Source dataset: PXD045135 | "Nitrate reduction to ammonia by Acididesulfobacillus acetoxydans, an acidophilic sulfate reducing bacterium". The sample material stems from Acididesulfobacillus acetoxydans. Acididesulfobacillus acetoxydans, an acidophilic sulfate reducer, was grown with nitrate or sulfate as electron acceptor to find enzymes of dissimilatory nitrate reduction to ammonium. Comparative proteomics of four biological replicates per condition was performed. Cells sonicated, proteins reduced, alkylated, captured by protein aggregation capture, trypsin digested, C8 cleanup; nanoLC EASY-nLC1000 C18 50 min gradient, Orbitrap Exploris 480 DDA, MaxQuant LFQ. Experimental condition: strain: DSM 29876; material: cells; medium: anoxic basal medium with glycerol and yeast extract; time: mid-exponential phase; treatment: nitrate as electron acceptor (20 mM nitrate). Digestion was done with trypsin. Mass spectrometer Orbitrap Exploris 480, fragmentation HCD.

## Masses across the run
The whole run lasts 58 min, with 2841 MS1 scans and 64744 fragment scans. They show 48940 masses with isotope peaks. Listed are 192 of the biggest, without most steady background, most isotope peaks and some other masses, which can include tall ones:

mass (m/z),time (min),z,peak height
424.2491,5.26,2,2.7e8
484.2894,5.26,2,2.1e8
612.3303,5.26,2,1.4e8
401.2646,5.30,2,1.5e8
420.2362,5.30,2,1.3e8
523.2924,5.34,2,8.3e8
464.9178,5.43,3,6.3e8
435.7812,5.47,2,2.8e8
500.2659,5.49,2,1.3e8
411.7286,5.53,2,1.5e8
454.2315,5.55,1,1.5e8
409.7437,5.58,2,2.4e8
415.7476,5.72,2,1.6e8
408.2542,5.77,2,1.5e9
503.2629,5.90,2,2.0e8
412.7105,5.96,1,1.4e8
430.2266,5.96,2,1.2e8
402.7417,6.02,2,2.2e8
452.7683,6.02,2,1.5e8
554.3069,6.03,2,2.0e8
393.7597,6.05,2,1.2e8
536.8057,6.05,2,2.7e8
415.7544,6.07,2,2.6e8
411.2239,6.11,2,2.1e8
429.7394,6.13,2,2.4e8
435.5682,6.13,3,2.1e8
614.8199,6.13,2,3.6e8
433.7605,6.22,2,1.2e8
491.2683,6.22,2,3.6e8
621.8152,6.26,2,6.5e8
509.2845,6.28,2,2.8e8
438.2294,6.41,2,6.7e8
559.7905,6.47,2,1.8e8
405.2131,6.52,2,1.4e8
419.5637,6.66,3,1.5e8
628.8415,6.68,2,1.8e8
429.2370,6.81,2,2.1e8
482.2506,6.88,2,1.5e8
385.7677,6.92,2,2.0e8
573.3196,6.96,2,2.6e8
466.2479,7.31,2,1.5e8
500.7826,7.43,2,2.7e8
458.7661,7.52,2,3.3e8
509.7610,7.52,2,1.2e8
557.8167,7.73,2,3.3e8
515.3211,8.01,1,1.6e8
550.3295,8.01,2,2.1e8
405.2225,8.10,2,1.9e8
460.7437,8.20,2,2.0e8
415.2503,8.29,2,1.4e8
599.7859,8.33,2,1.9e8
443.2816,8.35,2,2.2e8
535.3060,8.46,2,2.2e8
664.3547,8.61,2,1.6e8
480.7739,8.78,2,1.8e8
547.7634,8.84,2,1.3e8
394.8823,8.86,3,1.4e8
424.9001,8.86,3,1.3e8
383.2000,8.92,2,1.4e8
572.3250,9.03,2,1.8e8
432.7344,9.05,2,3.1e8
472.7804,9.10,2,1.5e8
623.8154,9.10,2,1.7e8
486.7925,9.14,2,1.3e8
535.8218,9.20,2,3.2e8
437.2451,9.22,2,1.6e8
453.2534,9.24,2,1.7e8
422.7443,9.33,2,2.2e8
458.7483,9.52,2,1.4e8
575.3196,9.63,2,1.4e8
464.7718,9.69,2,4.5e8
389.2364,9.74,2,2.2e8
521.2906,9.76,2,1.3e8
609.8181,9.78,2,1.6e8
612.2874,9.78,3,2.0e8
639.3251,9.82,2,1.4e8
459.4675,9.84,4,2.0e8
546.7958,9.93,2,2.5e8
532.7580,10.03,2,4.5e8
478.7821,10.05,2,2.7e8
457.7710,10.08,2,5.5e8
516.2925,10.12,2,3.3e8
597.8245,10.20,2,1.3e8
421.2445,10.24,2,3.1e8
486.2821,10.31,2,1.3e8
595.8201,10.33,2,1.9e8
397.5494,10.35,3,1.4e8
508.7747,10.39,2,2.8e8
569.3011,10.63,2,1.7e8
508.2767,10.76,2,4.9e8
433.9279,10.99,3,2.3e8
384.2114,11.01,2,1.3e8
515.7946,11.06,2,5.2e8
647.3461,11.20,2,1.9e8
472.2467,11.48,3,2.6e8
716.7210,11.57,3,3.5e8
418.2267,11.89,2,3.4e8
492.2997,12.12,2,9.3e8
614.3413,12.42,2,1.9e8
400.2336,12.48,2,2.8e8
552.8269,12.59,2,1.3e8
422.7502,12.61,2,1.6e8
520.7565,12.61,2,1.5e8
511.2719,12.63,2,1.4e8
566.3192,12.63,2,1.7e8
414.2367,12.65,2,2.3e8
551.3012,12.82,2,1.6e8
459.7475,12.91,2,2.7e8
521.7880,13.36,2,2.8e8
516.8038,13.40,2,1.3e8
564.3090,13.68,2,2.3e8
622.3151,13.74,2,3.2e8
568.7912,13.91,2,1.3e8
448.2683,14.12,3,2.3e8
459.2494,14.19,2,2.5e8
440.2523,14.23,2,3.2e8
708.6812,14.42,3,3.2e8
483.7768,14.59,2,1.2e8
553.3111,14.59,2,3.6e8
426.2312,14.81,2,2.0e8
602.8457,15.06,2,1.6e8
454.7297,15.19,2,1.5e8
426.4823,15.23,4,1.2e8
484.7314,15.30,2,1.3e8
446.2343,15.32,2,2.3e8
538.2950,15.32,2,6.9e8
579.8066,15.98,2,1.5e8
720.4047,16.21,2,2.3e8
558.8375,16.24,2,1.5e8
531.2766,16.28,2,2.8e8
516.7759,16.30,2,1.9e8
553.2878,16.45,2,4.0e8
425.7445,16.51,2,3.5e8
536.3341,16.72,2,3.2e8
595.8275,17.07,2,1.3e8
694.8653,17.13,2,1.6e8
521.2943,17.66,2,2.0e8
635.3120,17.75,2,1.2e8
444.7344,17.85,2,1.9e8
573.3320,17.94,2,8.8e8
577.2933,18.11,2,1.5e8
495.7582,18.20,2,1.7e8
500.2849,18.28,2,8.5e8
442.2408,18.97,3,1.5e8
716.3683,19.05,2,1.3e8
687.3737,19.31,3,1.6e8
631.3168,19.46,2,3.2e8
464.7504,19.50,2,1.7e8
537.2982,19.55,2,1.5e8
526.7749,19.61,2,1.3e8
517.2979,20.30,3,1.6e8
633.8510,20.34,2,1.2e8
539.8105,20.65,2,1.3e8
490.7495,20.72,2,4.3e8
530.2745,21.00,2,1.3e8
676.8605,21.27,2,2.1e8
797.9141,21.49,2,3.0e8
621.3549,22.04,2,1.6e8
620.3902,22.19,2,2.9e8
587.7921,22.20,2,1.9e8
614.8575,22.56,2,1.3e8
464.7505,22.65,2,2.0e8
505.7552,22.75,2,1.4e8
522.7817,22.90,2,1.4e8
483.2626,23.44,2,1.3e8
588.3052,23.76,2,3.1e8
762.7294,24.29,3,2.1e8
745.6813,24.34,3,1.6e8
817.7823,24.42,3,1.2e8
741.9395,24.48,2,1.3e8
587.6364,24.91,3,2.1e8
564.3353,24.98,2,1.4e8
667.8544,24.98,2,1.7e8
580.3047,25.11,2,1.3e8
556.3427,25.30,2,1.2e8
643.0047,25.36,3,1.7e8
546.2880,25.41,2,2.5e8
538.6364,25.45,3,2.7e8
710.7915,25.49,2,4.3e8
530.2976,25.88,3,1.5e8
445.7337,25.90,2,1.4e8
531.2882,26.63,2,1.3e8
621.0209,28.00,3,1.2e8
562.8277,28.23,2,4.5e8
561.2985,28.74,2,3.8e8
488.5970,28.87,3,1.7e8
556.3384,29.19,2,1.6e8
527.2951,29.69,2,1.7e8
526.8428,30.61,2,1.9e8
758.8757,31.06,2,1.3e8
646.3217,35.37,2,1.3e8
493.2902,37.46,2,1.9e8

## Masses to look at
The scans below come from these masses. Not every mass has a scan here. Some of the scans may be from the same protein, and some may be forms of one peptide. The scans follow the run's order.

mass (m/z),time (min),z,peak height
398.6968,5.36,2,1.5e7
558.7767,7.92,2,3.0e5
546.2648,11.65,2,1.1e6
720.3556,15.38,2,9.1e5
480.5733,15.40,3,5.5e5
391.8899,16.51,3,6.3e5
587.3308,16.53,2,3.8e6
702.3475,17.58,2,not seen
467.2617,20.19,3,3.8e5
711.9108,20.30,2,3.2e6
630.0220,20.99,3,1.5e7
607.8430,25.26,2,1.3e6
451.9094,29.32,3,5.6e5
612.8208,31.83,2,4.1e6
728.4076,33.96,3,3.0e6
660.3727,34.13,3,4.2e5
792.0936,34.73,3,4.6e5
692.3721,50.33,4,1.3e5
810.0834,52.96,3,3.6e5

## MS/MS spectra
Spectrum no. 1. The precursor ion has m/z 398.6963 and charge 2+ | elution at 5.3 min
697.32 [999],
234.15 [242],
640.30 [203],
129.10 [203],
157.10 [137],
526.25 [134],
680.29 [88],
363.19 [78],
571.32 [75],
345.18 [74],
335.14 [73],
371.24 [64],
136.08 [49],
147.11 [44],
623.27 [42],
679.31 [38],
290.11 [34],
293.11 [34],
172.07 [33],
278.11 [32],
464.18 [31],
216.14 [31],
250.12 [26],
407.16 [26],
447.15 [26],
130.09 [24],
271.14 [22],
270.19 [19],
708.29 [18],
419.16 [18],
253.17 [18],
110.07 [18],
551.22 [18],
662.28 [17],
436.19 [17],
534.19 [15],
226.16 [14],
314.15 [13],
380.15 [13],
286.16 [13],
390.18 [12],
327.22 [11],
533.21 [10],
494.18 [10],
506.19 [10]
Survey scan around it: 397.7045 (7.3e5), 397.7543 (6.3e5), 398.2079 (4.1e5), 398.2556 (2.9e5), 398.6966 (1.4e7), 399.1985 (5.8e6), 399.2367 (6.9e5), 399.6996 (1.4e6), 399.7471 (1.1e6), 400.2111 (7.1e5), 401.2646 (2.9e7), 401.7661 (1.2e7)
Explained peaks: 147.11 y1 +K, 234.15 y2 +S, 363.19 y3 +E, 526.25 y4 +Y, 640.30 y5 +N, 697.32 y6 +G, 157.10 b2 +VG, 271.14 b3 +N, 130.09 y1-NH3, 216.14 y2-H2O, 345.18 y3-H2O, 623.27 y5-NH3, 679.31 y6-H2O, 680.29 y6-NH3, 129.10 a2, 390.18 prec-NH3^2, 172.07 internal GN, 250.12 internal NY-CO, 278.11 internal NY, 293.11 internal YE, 335.14 internal GNY, 380.15 internal YES, 407.16 internal NYE, 464.18 internal GNYE, 136.08 Imm-Y
Putative peptide: VGNYESK
Assignment confidence: 99%
Other contenders: none
Protein: Prokaryotic membrane lipoprotein lipid attachment site profile (DEACI_0900, A0A8S0X0P2)

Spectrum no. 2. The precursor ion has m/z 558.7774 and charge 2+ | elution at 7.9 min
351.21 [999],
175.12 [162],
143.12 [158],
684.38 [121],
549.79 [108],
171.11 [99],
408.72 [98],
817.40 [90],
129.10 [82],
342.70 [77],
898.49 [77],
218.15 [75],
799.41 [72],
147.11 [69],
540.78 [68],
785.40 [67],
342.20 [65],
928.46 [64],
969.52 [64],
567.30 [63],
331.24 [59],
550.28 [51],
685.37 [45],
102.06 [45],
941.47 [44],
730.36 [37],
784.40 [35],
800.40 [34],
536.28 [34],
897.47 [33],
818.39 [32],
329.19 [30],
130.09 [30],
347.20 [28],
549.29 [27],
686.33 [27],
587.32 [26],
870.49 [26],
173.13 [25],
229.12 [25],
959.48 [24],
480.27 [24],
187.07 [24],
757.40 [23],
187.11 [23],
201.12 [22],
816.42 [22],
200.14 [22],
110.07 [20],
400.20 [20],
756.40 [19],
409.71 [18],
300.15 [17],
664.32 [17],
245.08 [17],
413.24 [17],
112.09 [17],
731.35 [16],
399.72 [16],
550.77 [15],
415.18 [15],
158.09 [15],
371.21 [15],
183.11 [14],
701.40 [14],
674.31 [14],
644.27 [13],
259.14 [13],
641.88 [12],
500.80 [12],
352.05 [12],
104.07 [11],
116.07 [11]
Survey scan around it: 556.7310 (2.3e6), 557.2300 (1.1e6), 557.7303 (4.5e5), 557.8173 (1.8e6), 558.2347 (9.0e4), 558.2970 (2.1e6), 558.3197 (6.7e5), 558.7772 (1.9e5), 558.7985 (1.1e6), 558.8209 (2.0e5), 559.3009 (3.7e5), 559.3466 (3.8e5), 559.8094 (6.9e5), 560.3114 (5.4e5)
Explained peaks: 175.12 y1 +R, 480.27 y4 +HPA, 567.30 y5 +S, 730.36 y6 +Y, 817.40 y7 +S, 187.07 b2 +EG, 300.15 b3 +I, 158.09 y1-NH3, 549.29 y5-H2O, 550.28 y5-NH3, 400.20 y7-H2O^2, 102.06 a1, 110.07 Imm-H, 112.09 Imm-R-NH3
Putative peptide: EGISYSHPAR
Assignment confidence: 99%
Other contenders: none
Protein: Mg-protoporphyrin IX chelatase (DEACI_4049, A0A8S0XD79)

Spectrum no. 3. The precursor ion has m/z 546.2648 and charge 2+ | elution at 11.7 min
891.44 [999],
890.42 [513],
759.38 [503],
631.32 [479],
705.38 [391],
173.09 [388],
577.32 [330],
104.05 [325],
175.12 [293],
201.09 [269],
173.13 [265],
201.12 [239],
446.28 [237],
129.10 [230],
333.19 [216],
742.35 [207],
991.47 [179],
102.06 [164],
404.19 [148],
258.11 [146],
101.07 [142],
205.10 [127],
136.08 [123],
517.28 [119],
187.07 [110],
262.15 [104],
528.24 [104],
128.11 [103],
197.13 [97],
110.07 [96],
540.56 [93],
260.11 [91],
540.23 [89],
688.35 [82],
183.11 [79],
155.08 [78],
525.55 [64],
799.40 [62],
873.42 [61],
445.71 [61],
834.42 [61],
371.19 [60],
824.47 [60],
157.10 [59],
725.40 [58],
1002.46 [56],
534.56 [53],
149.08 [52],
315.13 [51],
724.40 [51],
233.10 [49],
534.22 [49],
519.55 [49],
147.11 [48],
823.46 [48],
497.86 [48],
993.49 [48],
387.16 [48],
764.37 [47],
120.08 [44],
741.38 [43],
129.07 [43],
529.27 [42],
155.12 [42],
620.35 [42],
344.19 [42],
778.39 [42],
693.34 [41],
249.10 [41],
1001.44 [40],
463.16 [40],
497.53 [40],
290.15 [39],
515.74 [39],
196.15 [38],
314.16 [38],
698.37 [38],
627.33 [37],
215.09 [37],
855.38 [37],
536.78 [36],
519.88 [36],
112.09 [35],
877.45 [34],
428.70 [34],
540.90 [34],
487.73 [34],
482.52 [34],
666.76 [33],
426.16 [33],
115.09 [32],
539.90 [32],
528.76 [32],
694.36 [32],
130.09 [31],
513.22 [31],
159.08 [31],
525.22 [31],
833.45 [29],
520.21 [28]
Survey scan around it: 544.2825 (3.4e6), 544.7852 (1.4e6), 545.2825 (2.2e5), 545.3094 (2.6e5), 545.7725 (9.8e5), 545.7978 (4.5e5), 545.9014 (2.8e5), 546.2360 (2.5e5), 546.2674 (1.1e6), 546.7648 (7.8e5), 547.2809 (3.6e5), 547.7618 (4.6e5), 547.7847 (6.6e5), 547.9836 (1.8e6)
Explained peaks: 175.12 y1 +R, 262.15 y2 +S, 333.19 y3 +A, 446.28 y4 +L, 577.32 y5 +M, 705.38 y6 +Q, 834.42 y7 +E, 891.44 y8 +G, 201.09 b2 +AE, 258.11 b3 +G, 688.35 y6-NH3, 344.19 y6-H2O^2, 873.42 y8-H2O, 1002.46 y9-H2O, 173.09 a2, 315.13 internal GEQ, 101.07 Imm-Q, 102.06 Imm-E, 104.05 Imm-M, 112.09 Imm-R-NH3
Putative peptide: AEGEQMLASR
Assignment confidence: 99%
Other contenders: none
Protein: Mg-protoporphyrin IX chelatase (DEACI_4049, A0A8S0XD79)
Probable co-eluting peptide: VTMQNLNDR (2+), giving 201.12 b2, 404.19 y3, 517.28 y4, 631.32 y5, 759.38 y6, 890.42 y7, 991.47 y8

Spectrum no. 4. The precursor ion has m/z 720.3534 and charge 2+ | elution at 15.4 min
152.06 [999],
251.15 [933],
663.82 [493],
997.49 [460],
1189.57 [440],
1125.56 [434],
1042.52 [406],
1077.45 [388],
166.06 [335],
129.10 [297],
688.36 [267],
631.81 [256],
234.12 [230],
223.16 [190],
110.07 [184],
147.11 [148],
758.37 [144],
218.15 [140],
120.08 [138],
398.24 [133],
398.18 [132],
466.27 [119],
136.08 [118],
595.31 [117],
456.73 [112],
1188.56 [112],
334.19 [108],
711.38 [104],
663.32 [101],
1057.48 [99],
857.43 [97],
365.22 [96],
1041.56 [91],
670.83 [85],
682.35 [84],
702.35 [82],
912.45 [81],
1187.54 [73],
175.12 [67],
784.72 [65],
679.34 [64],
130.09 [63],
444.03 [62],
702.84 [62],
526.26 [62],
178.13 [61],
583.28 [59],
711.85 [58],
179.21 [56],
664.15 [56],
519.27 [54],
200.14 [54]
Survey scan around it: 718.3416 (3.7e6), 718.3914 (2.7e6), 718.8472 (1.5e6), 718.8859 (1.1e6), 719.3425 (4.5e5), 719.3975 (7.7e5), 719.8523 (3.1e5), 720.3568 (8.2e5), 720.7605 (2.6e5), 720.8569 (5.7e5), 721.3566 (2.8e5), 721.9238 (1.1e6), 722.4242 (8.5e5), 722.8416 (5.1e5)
Explained peaks: 147.11 y1 +K, 218.15 y2 +A, 365.22 y3 +F, 466.27 y4 +T, 595.31 y5 +E, 758.37 y6 +Y, 857.43 y7 +V, 1042.52 y9 +GQ, 1189.57 y10 +M[Oxidation], 663.82 y11^2 +H, 251.15 b2 +LH, 398.18 b3 +M[Oxidation], 583.28 b5 +GQ, 682.35 b6 +V, 129.10 y1-H2O, 130.09 y1-NH3, 200.14 y2-H2O, 334.19 b3-CH4SO, 519.27 b5-CH4SO, 1057.48 b9-H2O, 223.16 a2, 688.36 prec-CH4SO^2, 711.85 prec-NH3^2, 110.07 Imm-H, 120.08 Imm-F, 136.08 Imm-Y
Putative peptide: LHM[Oxidation]GQVYETFAK
Assignment confidence: 99%
Other contenders: none
Protein: Uncharacterized protein (DEACI_0770, A0A8S0XBU8)

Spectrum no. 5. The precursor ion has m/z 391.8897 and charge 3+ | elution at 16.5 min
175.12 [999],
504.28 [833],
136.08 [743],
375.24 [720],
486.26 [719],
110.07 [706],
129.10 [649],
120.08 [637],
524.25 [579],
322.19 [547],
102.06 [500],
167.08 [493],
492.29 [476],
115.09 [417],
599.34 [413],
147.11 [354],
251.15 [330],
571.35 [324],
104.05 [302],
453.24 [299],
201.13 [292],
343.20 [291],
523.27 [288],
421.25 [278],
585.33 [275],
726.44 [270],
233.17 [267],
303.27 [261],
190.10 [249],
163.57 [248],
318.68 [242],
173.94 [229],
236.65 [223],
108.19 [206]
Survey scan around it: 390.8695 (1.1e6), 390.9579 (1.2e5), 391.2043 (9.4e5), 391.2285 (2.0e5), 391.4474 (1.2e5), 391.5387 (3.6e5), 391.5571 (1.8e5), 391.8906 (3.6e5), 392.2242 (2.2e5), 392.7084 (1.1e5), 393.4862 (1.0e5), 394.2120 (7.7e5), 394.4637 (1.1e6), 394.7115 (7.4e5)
Explained peaks: 175.12 y1 +R, 375.24 y3 +SI, 504.28 y4 +E, 523.27 y9^2, 486.26 b4, 599.34 b5 +L, 571.35 a5, 102.06 Imm-E
Putative peptide: KIDELAESIR
Assignment confidence: 99%
Other contenders: none
Protein: Probable cell division protein WhiA (whiA, A0A8S0W1P9)

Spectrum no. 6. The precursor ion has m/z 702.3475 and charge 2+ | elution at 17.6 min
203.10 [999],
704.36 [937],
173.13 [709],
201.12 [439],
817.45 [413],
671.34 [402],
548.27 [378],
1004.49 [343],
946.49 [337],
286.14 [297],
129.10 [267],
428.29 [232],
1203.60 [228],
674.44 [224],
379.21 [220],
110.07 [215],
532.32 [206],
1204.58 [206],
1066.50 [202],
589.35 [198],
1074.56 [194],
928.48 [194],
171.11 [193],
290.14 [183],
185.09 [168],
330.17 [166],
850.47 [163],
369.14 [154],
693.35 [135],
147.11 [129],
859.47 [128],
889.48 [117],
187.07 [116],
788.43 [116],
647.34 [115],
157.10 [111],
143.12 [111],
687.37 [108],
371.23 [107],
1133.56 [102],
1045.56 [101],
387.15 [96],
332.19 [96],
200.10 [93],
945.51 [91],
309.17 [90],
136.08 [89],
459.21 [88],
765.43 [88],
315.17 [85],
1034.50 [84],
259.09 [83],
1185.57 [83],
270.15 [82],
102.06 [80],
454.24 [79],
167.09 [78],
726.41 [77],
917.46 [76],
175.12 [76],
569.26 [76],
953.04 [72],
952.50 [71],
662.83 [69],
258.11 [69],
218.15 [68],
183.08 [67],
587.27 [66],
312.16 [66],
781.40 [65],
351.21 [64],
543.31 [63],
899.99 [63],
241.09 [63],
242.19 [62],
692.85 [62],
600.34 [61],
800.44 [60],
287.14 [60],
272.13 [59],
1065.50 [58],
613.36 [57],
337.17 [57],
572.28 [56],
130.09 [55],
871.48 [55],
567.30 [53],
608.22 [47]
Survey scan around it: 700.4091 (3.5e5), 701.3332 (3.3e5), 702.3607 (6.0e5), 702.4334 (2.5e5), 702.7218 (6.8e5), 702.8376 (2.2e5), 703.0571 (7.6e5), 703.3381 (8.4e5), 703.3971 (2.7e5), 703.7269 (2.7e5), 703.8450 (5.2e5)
Explained peaks: 175.12 y1 +R, 532.32 y4 +PFL, 726.41 y6 +GH, 889.48 y7 +Y, 1133.56 y9 +DE, 1204.58 y10 +A, 200.10 b2 +AQ, 183.08 b2-NH3, 369.14 b4-NH3, 693.35 prec-H2O^2, 102.06 Imm-E, 110.07 Imm-H, 136.08 Imm-Y
Putative peptide: AQADEYGHPFLR
Assignment confidence: 75%
Other contenders: GDGEVGEDITANVK, 5%
The fragments do not clearly separate these candidates.
Protein: Endoribonuclease YbeY (ybeY, A0A8S0X279), if the peptide is right
Probable co-eluting peptide: SIEEQIGVSENAK (2+), giving 147.11 y1, 201.12 b2, 218.15 y2, 330.17 b3, 459.21 b4, 548.27 y5, 647.34 y6, 704.36 y7, 817.45 y8, 945.51 y9, 1074.56 y10

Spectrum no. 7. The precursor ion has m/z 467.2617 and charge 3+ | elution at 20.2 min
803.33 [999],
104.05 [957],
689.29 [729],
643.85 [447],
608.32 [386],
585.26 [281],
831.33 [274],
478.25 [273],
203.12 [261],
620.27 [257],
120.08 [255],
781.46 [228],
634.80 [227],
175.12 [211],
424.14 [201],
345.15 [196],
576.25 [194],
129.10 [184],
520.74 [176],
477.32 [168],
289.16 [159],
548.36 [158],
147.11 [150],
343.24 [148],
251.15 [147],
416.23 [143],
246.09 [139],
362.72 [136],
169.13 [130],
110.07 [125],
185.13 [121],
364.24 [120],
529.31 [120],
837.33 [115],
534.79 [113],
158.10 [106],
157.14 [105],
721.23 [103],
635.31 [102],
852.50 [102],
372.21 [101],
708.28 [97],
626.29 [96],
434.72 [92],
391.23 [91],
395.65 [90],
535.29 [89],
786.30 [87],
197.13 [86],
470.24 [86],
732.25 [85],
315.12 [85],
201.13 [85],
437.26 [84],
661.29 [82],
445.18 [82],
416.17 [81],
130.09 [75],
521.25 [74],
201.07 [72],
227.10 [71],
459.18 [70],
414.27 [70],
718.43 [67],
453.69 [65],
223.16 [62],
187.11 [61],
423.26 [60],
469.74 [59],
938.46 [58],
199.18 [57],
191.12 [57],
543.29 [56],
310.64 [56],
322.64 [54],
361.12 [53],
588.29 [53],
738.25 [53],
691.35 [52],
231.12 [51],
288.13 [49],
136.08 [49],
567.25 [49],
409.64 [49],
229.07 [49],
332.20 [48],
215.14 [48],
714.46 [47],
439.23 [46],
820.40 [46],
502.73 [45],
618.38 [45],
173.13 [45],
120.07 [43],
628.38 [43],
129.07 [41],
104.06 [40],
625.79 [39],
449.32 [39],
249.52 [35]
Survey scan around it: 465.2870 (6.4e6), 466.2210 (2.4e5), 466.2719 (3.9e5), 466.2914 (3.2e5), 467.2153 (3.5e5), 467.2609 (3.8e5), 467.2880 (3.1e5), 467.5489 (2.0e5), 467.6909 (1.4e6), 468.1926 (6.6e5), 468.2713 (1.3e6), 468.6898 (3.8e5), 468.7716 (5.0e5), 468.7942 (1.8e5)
Explained peaks: 175.12 y1 +R, 372.21 y6^2, 478.25 y8^2 +PD, 534.79 y9^2 +L, 608.32 y10^2 +F, 643.85 y11^2 +A, 185.13 b2 +IA, 332.20 b3 +F, 938.46 y8-NH3, 469.74 y8-NH3^2, 157.14 a2, 110.07 Imm-H, 120.08 Imm-F
Putative peptide: IAFLPDRGHFAR
Assignment confidence: 99%
Other contenders: none
Protein: ABC transporter (DEACI_0903, A0A8S0W4Y7)

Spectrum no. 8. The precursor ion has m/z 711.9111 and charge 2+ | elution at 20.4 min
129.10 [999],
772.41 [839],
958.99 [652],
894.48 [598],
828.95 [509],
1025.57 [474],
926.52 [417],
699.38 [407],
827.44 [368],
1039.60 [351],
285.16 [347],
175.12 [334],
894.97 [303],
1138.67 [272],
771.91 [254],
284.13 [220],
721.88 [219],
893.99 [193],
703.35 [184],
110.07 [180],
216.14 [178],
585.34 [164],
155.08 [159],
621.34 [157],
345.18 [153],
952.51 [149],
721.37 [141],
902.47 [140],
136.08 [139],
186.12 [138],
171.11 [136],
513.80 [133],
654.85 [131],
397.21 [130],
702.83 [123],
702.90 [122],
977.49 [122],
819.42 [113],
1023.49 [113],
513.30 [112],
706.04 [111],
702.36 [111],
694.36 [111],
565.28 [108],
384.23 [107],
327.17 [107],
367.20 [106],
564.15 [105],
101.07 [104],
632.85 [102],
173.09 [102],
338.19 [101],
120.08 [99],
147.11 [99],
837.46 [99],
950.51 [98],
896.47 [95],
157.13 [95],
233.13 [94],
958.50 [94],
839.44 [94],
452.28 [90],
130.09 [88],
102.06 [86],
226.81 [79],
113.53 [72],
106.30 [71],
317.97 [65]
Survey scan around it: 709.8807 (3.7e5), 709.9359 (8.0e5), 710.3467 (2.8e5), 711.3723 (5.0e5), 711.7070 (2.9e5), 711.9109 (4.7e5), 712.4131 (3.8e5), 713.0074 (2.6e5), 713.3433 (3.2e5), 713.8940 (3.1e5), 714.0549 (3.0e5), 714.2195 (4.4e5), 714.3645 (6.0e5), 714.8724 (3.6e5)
Explained peaks: 175.12 y1 +R, 699.38 y6, 827.44 y7 +Q, 926.52 y8 +V, 1039.60 y9 +L, 1138.67 y10 +V, 285.16 b3 +QGV, 384.23 b4 +V, 367.20 b4-NH3, 101.07 a1, 102.06 Imm-E
Putative peptide: QGVVLVQPEQAVR
Assignment confidence: 99%
Other contenders: none
Protein: Export-related chaperone protein CsaA (DEACI_0857, A0A8S0Y214)

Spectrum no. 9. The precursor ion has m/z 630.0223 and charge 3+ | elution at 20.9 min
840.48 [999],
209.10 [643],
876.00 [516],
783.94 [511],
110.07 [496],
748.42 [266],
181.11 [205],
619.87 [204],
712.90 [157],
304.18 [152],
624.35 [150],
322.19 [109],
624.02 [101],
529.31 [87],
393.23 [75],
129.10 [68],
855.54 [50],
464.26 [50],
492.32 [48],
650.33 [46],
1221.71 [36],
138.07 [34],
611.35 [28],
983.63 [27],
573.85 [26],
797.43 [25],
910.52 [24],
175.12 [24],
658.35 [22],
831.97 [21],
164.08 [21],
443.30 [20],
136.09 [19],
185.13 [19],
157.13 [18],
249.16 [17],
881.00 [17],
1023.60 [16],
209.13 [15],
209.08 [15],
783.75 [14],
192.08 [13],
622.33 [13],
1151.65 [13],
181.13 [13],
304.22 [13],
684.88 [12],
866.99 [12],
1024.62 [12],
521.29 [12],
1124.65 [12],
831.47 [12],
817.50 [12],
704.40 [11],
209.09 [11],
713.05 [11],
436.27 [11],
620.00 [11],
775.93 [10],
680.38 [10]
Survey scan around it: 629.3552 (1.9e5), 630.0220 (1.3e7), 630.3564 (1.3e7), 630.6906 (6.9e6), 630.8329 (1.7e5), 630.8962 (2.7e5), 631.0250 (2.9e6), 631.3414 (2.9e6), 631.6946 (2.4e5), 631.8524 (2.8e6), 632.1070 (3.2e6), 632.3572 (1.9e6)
Explained peaks: 175.12 y1 +R, 529.31 y5, 658.35 y6 +E, 619.87 y11^2, 712.90 y13^2 +GE, 748.42 y14^2 +A, 783.94 y15^2 +A, 840.48 y16^2 +L, 876.00 y17^2 +A, 209.10 b2 +HA, 322.19 b3 +L, 393.23 b4 +A, 464.26 b5 +A, 521.29 b6 +G, 650.33 b7 +E, 680.38 b13^2, 797.43 y7-NH3, 910.52 y8-NH3, 1023.60 y9-NH3, 1124.65 y10-NH3, 1221.71 y11-NH3, 611.35 y11-NH3^2, 831.47 y16-H2O^2, 831.97 y16-NH3^2, 866.99 y17-H2O^2, 304.18 b3-H2O, 181.11 a2, 436.27 a5, 624.02 prec-H2O^3, 157.13 internal AL-CO, 185.13 internal AL, 110.07 Imm-H, 624.35 prec-H2O^3 M+1
Putative peptide: HALAAGEPTLLREPLSGR
Assignment confidence: 99%
Other contenders: none
Protein: Glucokinase (DEACI_0420, A0A8S0WLI4)

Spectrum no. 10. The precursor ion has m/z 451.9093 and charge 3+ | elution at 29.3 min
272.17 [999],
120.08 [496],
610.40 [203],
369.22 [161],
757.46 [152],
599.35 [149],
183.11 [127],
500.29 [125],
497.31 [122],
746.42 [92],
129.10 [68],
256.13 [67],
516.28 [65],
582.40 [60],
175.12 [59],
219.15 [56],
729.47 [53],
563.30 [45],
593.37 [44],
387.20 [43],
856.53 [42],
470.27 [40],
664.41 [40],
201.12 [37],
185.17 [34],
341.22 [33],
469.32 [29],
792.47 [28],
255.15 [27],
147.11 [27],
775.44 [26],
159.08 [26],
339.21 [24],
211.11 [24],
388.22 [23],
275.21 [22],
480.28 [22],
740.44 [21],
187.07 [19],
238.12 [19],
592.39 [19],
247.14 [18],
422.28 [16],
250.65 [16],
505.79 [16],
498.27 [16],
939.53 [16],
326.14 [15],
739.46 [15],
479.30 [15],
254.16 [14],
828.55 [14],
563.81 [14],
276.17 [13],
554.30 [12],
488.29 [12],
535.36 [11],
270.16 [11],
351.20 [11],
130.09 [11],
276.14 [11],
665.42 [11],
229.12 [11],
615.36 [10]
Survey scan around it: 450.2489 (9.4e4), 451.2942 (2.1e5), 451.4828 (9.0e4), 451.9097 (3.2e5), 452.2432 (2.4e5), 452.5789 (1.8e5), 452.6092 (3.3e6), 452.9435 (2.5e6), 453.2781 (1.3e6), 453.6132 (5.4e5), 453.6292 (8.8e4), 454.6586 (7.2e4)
Explained peaks: 147.11 y1 +K, 275.21 y2 +K, 422.28 y3 +F, 535.36 y4 +L, 664.41 y5 +E, 939.53 y7 +FQ, 470.27 y7^2, 505.79 y8^2 +A, 563.30 y9^2 +D, 129.10 y1-H2O, 130.09 y1-NH3, 775.44 y6-NH3, 388.22 y6-NH3^2, 554.30 y9-H2O^2, 211.11 b2-H2O, 326.14 b3-H2O, 201.12 a2, 120.08 Imm-F
Putative peptide: EVDAFQELFKK
Assignment confidence: 99%
Other contenders: none
Protein: Uncharacterized protein (DEACI_0770, A0A8S0XBU8)
Probable co-eluting peptide: KLPSALFVIDPR (3+), giving 175.12 y1, 272.17 y2, 387.20 y3, 497.31 b5, 500.29 y4, 599.35 y5, 610.40 b6, 746.42 y6, 757.46 b7, 856.53 b8

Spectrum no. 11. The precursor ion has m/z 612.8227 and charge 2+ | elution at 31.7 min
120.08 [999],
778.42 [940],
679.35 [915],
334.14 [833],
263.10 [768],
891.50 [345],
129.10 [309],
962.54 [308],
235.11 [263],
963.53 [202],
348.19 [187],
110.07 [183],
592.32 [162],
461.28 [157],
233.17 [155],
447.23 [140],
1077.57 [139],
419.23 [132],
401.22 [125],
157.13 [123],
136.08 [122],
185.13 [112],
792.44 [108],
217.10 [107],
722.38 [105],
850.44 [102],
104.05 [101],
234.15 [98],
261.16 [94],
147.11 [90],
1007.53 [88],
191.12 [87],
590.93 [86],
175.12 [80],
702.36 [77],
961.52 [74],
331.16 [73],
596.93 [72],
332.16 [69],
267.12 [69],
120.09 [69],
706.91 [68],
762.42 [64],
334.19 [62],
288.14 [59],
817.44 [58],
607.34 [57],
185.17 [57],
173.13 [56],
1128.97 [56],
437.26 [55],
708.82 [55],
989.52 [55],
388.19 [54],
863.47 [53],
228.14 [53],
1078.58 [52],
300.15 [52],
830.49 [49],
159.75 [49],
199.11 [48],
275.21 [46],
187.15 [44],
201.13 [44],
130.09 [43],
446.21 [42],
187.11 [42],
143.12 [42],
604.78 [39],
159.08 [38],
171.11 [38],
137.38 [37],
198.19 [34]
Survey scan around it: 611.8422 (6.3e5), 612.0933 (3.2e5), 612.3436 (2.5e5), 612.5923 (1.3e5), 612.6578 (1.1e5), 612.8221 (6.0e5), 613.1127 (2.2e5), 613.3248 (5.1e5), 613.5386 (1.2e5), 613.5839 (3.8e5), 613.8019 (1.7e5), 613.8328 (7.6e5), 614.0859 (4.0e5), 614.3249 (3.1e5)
Explained peaks: 147.11 y1 +K, 234.15 y2 +S, 348.19 y3 +N, 461.28 y4 +L, 592.32 y5 +M, 679.35 y6 +S, 778.42 y7 +V, 891.50 y8 +L, 962.54 y9 +A, 1077.57 y10 +D, 263.10 b2 +FD, 334.14 b3 +A, 447.23 b4 +L, 129.10 y1-H2O, 130.09 y1-NH3, 331.16 y3-NH3, 235.11 a2, 419.23 a4, 157.13 internal AL-CO, 185.13 internal AL, 187.11 internal VS, 228.14 internal LN, 446.21 internal SMLN, 104.05 Imm-M, 120.08 Imm-F
Putative peptide: FDALVSMLNSK
Assignment confidence: 99%
Other contenders: none
Protein: Prokaryotic membrane lipoprotein lipid attachment site profile (DEACI_0900, A0A8S0X0P2)

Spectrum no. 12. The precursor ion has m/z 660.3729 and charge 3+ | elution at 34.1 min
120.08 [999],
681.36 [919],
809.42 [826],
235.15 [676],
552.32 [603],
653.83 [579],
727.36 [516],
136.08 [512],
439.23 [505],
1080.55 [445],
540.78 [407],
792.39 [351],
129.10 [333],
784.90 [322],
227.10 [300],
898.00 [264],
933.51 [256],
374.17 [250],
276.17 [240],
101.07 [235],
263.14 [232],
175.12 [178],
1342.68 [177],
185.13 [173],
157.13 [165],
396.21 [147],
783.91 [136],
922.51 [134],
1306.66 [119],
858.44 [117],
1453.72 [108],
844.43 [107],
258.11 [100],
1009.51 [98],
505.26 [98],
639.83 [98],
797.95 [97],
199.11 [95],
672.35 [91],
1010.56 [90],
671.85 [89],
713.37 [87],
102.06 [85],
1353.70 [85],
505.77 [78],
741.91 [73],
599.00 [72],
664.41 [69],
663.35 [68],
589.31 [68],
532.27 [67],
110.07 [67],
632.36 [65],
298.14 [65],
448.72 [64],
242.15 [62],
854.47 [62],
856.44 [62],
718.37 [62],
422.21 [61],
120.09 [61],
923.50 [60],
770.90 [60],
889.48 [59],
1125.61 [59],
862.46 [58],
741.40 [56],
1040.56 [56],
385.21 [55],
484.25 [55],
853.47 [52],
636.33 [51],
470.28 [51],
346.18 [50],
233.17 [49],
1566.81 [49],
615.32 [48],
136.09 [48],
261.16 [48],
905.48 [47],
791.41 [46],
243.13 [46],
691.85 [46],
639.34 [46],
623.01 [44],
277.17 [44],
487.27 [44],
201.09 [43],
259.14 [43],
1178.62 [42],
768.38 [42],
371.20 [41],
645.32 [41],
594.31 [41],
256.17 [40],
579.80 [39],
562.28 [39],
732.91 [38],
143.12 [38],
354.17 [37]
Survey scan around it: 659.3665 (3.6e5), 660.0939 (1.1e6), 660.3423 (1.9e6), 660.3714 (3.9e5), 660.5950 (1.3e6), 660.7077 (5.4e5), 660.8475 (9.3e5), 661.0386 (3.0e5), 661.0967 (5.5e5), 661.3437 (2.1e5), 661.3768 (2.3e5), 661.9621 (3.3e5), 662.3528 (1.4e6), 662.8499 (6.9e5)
Explained peaks: 664.41 y5, 470.28 y7^2 +FQ, 1010.56 y8 +A, 1125.61 y9 +D, 1353.70 y11 +EV, 741.40 y12^2 +K, 797.95 y13^2 +L, 862.46 y14^2 +E, 898.00 y15^2 +A, 599.00 y15^3, 933.51 y16^2 +A, 185.13 b2 +IA, 256.17 b3 +A, 385.21 b4 +E, 1040.56 b10, 594.31 b11^2 +F, 129.10 y1-H2O, 922.51 y7-NH3, 853.47 y14-H2O^2, 889.48 y15-NH3^2, 770.90 b14-NH3^2, 844.43 b15-NH3^2, 157.13 a2, 101.07 Imm-Q, 102.06 Imm-E, 120.08 Imm-F, 741.91 y12^2 M+1
Putative peptide: IAAELKEVDAFQELFKK
Assignment confidence: 99%
Other contenders: none
Protein: Uncharacterized protein (DEACI_0770, A0A8S0XBU8)
Probable co-eluting peptide: YVPEKFHEQLAPEFLQELYTR (4+), giving 175.12 y1, 263.14 b2, 276.17 y2, 439.23 y3, 552.32 y4, 681.36 y5, 809.42 y6, 1342.68 b11

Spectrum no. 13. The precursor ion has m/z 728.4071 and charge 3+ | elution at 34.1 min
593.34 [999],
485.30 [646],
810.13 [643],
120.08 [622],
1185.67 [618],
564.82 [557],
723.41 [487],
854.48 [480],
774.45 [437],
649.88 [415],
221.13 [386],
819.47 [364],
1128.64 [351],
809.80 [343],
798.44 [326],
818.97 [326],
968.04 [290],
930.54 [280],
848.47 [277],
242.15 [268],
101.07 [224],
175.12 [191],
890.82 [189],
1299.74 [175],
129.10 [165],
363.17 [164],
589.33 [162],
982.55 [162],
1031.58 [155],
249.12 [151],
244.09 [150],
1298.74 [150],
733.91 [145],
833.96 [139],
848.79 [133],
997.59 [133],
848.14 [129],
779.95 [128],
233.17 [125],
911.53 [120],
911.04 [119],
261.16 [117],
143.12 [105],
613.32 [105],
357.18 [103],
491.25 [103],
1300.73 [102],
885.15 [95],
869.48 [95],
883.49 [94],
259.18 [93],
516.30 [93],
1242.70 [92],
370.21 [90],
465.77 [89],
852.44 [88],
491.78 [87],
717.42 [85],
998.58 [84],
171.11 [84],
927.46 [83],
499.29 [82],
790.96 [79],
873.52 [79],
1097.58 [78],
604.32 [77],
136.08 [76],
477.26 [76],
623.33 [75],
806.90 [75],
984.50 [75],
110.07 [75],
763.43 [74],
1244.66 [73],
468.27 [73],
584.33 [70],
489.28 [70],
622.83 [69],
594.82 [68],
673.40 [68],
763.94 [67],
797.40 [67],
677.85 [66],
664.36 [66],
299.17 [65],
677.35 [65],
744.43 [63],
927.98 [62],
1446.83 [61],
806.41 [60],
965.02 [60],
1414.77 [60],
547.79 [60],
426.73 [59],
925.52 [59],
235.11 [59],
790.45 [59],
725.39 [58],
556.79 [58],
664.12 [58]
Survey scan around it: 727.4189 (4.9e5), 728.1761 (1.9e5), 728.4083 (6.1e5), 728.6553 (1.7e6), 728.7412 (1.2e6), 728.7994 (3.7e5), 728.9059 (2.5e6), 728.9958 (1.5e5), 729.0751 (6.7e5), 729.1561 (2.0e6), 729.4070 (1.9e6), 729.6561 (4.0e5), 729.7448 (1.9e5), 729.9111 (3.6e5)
Explained peaks: 175.12 y1 +R, 485.30 y4 +PGR, 733.91 y13^2, 790.45 y14^2 +L, 818.97 y15^2 +G, 854.48 y16^2 +A, 911.04 y17^2 +L, 968.04 y18^2 +N, 249.12 b2 +TF, 363.17 b3 +N, 604.32 b6 +LAG, 468.27 y4-NH3, 725.39 y13-NH3^2, 221.13 a2, 242.15 internal LAG, 299.17 internal NLA, 370.21 internal AGLQ, 101.07 Imm-Q, 120.08 Imm-F, 790.96 y14^2 M+1, 819.47 y15^2 M+1
Putative peptide: TFNLAGLQTSNLIIPDPGRR
Assignment confidence: 90%
Other contenders: none
Protein: cysteine-S-conjugate beta-lyase (DEACI_1567, A0A8S0WG61)

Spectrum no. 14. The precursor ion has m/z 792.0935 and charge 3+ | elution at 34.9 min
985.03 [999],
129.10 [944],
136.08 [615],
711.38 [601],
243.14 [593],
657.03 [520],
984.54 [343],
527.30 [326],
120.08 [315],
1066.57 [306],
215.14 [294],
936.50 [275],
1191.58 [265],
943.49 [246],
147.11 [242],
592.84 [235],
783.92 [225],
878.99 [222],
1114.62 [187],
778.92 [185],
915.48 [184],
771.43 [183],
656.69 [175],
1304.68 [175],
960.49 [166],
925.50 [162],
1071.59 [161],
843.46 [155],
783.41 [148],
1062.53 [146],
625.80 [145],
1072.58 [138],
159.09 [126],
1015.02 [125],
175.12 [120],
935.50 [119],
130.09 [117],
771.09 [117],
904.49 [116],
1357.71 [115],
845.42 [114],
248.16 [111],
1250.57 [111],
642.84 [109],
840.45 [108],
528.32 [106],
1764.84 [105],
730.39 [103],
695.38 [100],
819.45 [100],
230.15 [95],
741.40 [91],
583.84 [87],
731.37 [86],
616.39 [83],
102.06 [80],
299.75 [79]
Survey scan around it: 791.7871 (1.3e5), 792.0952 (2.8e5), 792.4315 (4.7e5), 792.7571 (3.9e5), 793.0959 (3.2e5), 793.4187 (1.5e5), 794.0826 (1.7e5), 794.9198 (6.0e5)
Explained peaks: nothing assigned
Putative peptide: none found

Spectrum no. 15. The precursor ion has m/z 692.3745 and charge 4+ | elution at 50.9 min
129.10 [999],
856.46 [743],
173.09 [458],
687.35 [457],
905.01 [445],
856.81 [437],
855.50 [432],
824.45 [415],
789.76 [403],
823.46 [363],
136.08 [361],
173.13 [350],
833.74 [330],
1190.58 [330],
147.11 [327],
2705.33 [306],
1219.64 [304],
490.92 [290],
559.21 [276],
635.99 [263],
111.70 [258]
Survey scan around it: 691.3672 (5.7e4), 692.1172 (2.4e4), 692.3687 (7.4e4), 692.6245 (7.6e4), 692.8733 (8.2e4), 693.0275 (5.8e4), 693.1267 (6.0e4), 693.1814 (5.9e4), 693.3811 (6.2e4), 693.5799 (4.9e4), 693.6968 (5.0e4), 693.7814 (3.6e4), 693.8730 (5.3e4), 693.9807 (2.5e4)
Explained peaks: nothing assigned
Putative peptide: no reliable match

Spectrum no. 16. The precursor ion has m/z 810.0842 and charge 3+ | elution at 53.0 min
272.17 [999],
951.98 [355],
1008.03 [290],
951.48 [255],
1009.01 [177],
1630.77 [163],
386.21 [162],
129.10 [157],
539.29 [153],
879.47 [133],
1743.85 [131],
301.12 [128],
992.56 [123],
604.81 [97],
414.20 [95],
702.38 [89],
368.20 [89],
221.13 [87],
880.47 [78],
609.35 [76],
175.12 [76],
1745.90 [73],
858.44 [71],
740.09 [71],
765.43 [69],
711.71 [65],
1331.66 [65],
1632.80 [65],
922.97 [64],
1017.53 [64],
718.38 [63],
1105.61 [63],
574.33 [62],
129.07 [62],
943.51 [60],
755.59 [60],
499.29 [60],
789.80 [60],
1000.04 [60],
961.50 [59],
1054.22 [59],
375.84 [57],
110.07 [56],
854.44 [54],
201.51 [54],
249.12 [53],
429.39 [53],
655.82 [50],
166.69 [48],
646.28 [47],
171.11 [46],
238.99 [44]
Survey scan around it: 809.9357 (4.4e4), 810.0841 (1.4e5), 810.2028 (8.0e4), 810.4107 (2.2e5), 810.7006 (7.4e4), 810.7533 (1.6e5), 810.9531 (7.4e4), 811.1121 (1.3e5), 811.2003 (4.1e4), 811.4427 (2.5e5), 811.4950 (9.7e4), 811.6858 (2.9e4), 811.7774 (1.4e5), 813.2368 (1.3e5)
Explained peaks: 175.12 y1 +R, 272.17 y2 +P, 858.44 y14^2, 922.97 y15^2 +E, 951.48 y16^2 +G, 129.07 b2 +GA, 301.12 b4 +DG, 414.20 b5 +I, 386.21 a5, 951.98 y16^2 M+1
Putative peptide: GADGILGELATQIREWTTEDPR
Assignment confidence: 90%
Other contenders: none
Protein: Glucokinase (DEACI_0420, A0A8S0WLI4)

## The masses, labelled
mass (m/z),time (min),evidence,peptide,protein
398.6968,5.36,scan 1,VGNYESK,Prokaryotic membrane lipoprotein lipid attachment site profile (A0A8S0X0P2)
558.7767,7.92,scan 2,EGISYSHPAR,Mg-protoporphyrin IX chelatase (A0A8S0XD79)
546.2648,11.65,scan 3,AEGEQMLASR,Mg-protoporphyrin IX chelatase (A0A8S0XD79)
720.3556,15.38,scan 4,LHM[Oxidation]GQVYETFAK,Uncharacterized protein (A0A8S0XBU8)
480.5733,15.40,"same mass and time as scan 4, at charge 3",LHM[Oxidation]GQVYETFAK,Uncharacterized protein (A0A8S0XBU8)
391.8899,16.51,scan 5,KIDELAESIR,whiA
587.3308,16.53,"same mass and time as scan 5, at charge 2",KIDELAESIR,whiA
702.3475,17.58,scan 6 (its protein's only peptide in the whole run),AQADEYGHPFLR (uncertain),"ybeY, if the peptide is right (rests on one peptide)"
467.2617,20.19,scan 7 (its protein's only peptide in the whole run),IAFLPDRGHFAR,ABC transporter (A0A8S0W4Y7) (rests on one peptide)
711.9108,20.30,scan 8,QGVVLVQPEQAVR,Export-related chaperone protein CsaA (A0A8S0Y214)
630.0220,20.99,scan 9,HALAAGEPTLLREPLSGR,Glucokinase (A0A8S0WLI4)
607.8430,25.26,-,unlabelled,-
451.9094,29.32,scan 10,EVDAFQELFKK,Uncharacterized protein (A0A8S0XBU8)
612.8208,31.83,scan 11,FDALVSMLNSK,Prokaryotic membrane lipoprotein lipid attachment site profile (A0A8S0X0P2)
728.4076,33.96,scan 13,TFNLAGLQTSNLIIPDPGRR,cysteine-S-conjugate beta-lyase (A0A8S0WG61)
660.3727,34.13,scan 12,IAAELKEVDAFQELFKK,Uncharacterized protein (A0A8S0XBU8)
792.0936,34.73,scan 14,unlabelled,-
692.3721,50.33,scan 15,unlabelled,-
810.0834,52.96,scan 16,GADGILGELATQIREWTTEDPR,Glucokinase (A0A8S0WLI4)

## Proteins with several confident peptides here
- Scans 1 and 11: 2 peptides of Prokaryotic membrane lipoprotein lipid attachment site profile (DEACI_0900, A0A8S0X0P2). These scans cover residues 75-92 of its 150 residues.
- Scans 2 and 3: 2 peptides of Mg-protoporphyrin IX chelatase (DEACI_4049, A0A8S0XD79). These scans cover residues 84-93 and 171-180 of its 342 residues.
- Scans 4, 10 and 12: 3 peptides of Uncharacterized protein (DEACI_0770, A0A8S0XBU8). These scans cover residues 41-69 of its 105 residues.
- Scans 9 and 16: 2 peptides of Glucokinase (DEACI_0420, A0A8S0WLI4). These scans cover residues 44-65 and 205-222 of its 327 residues.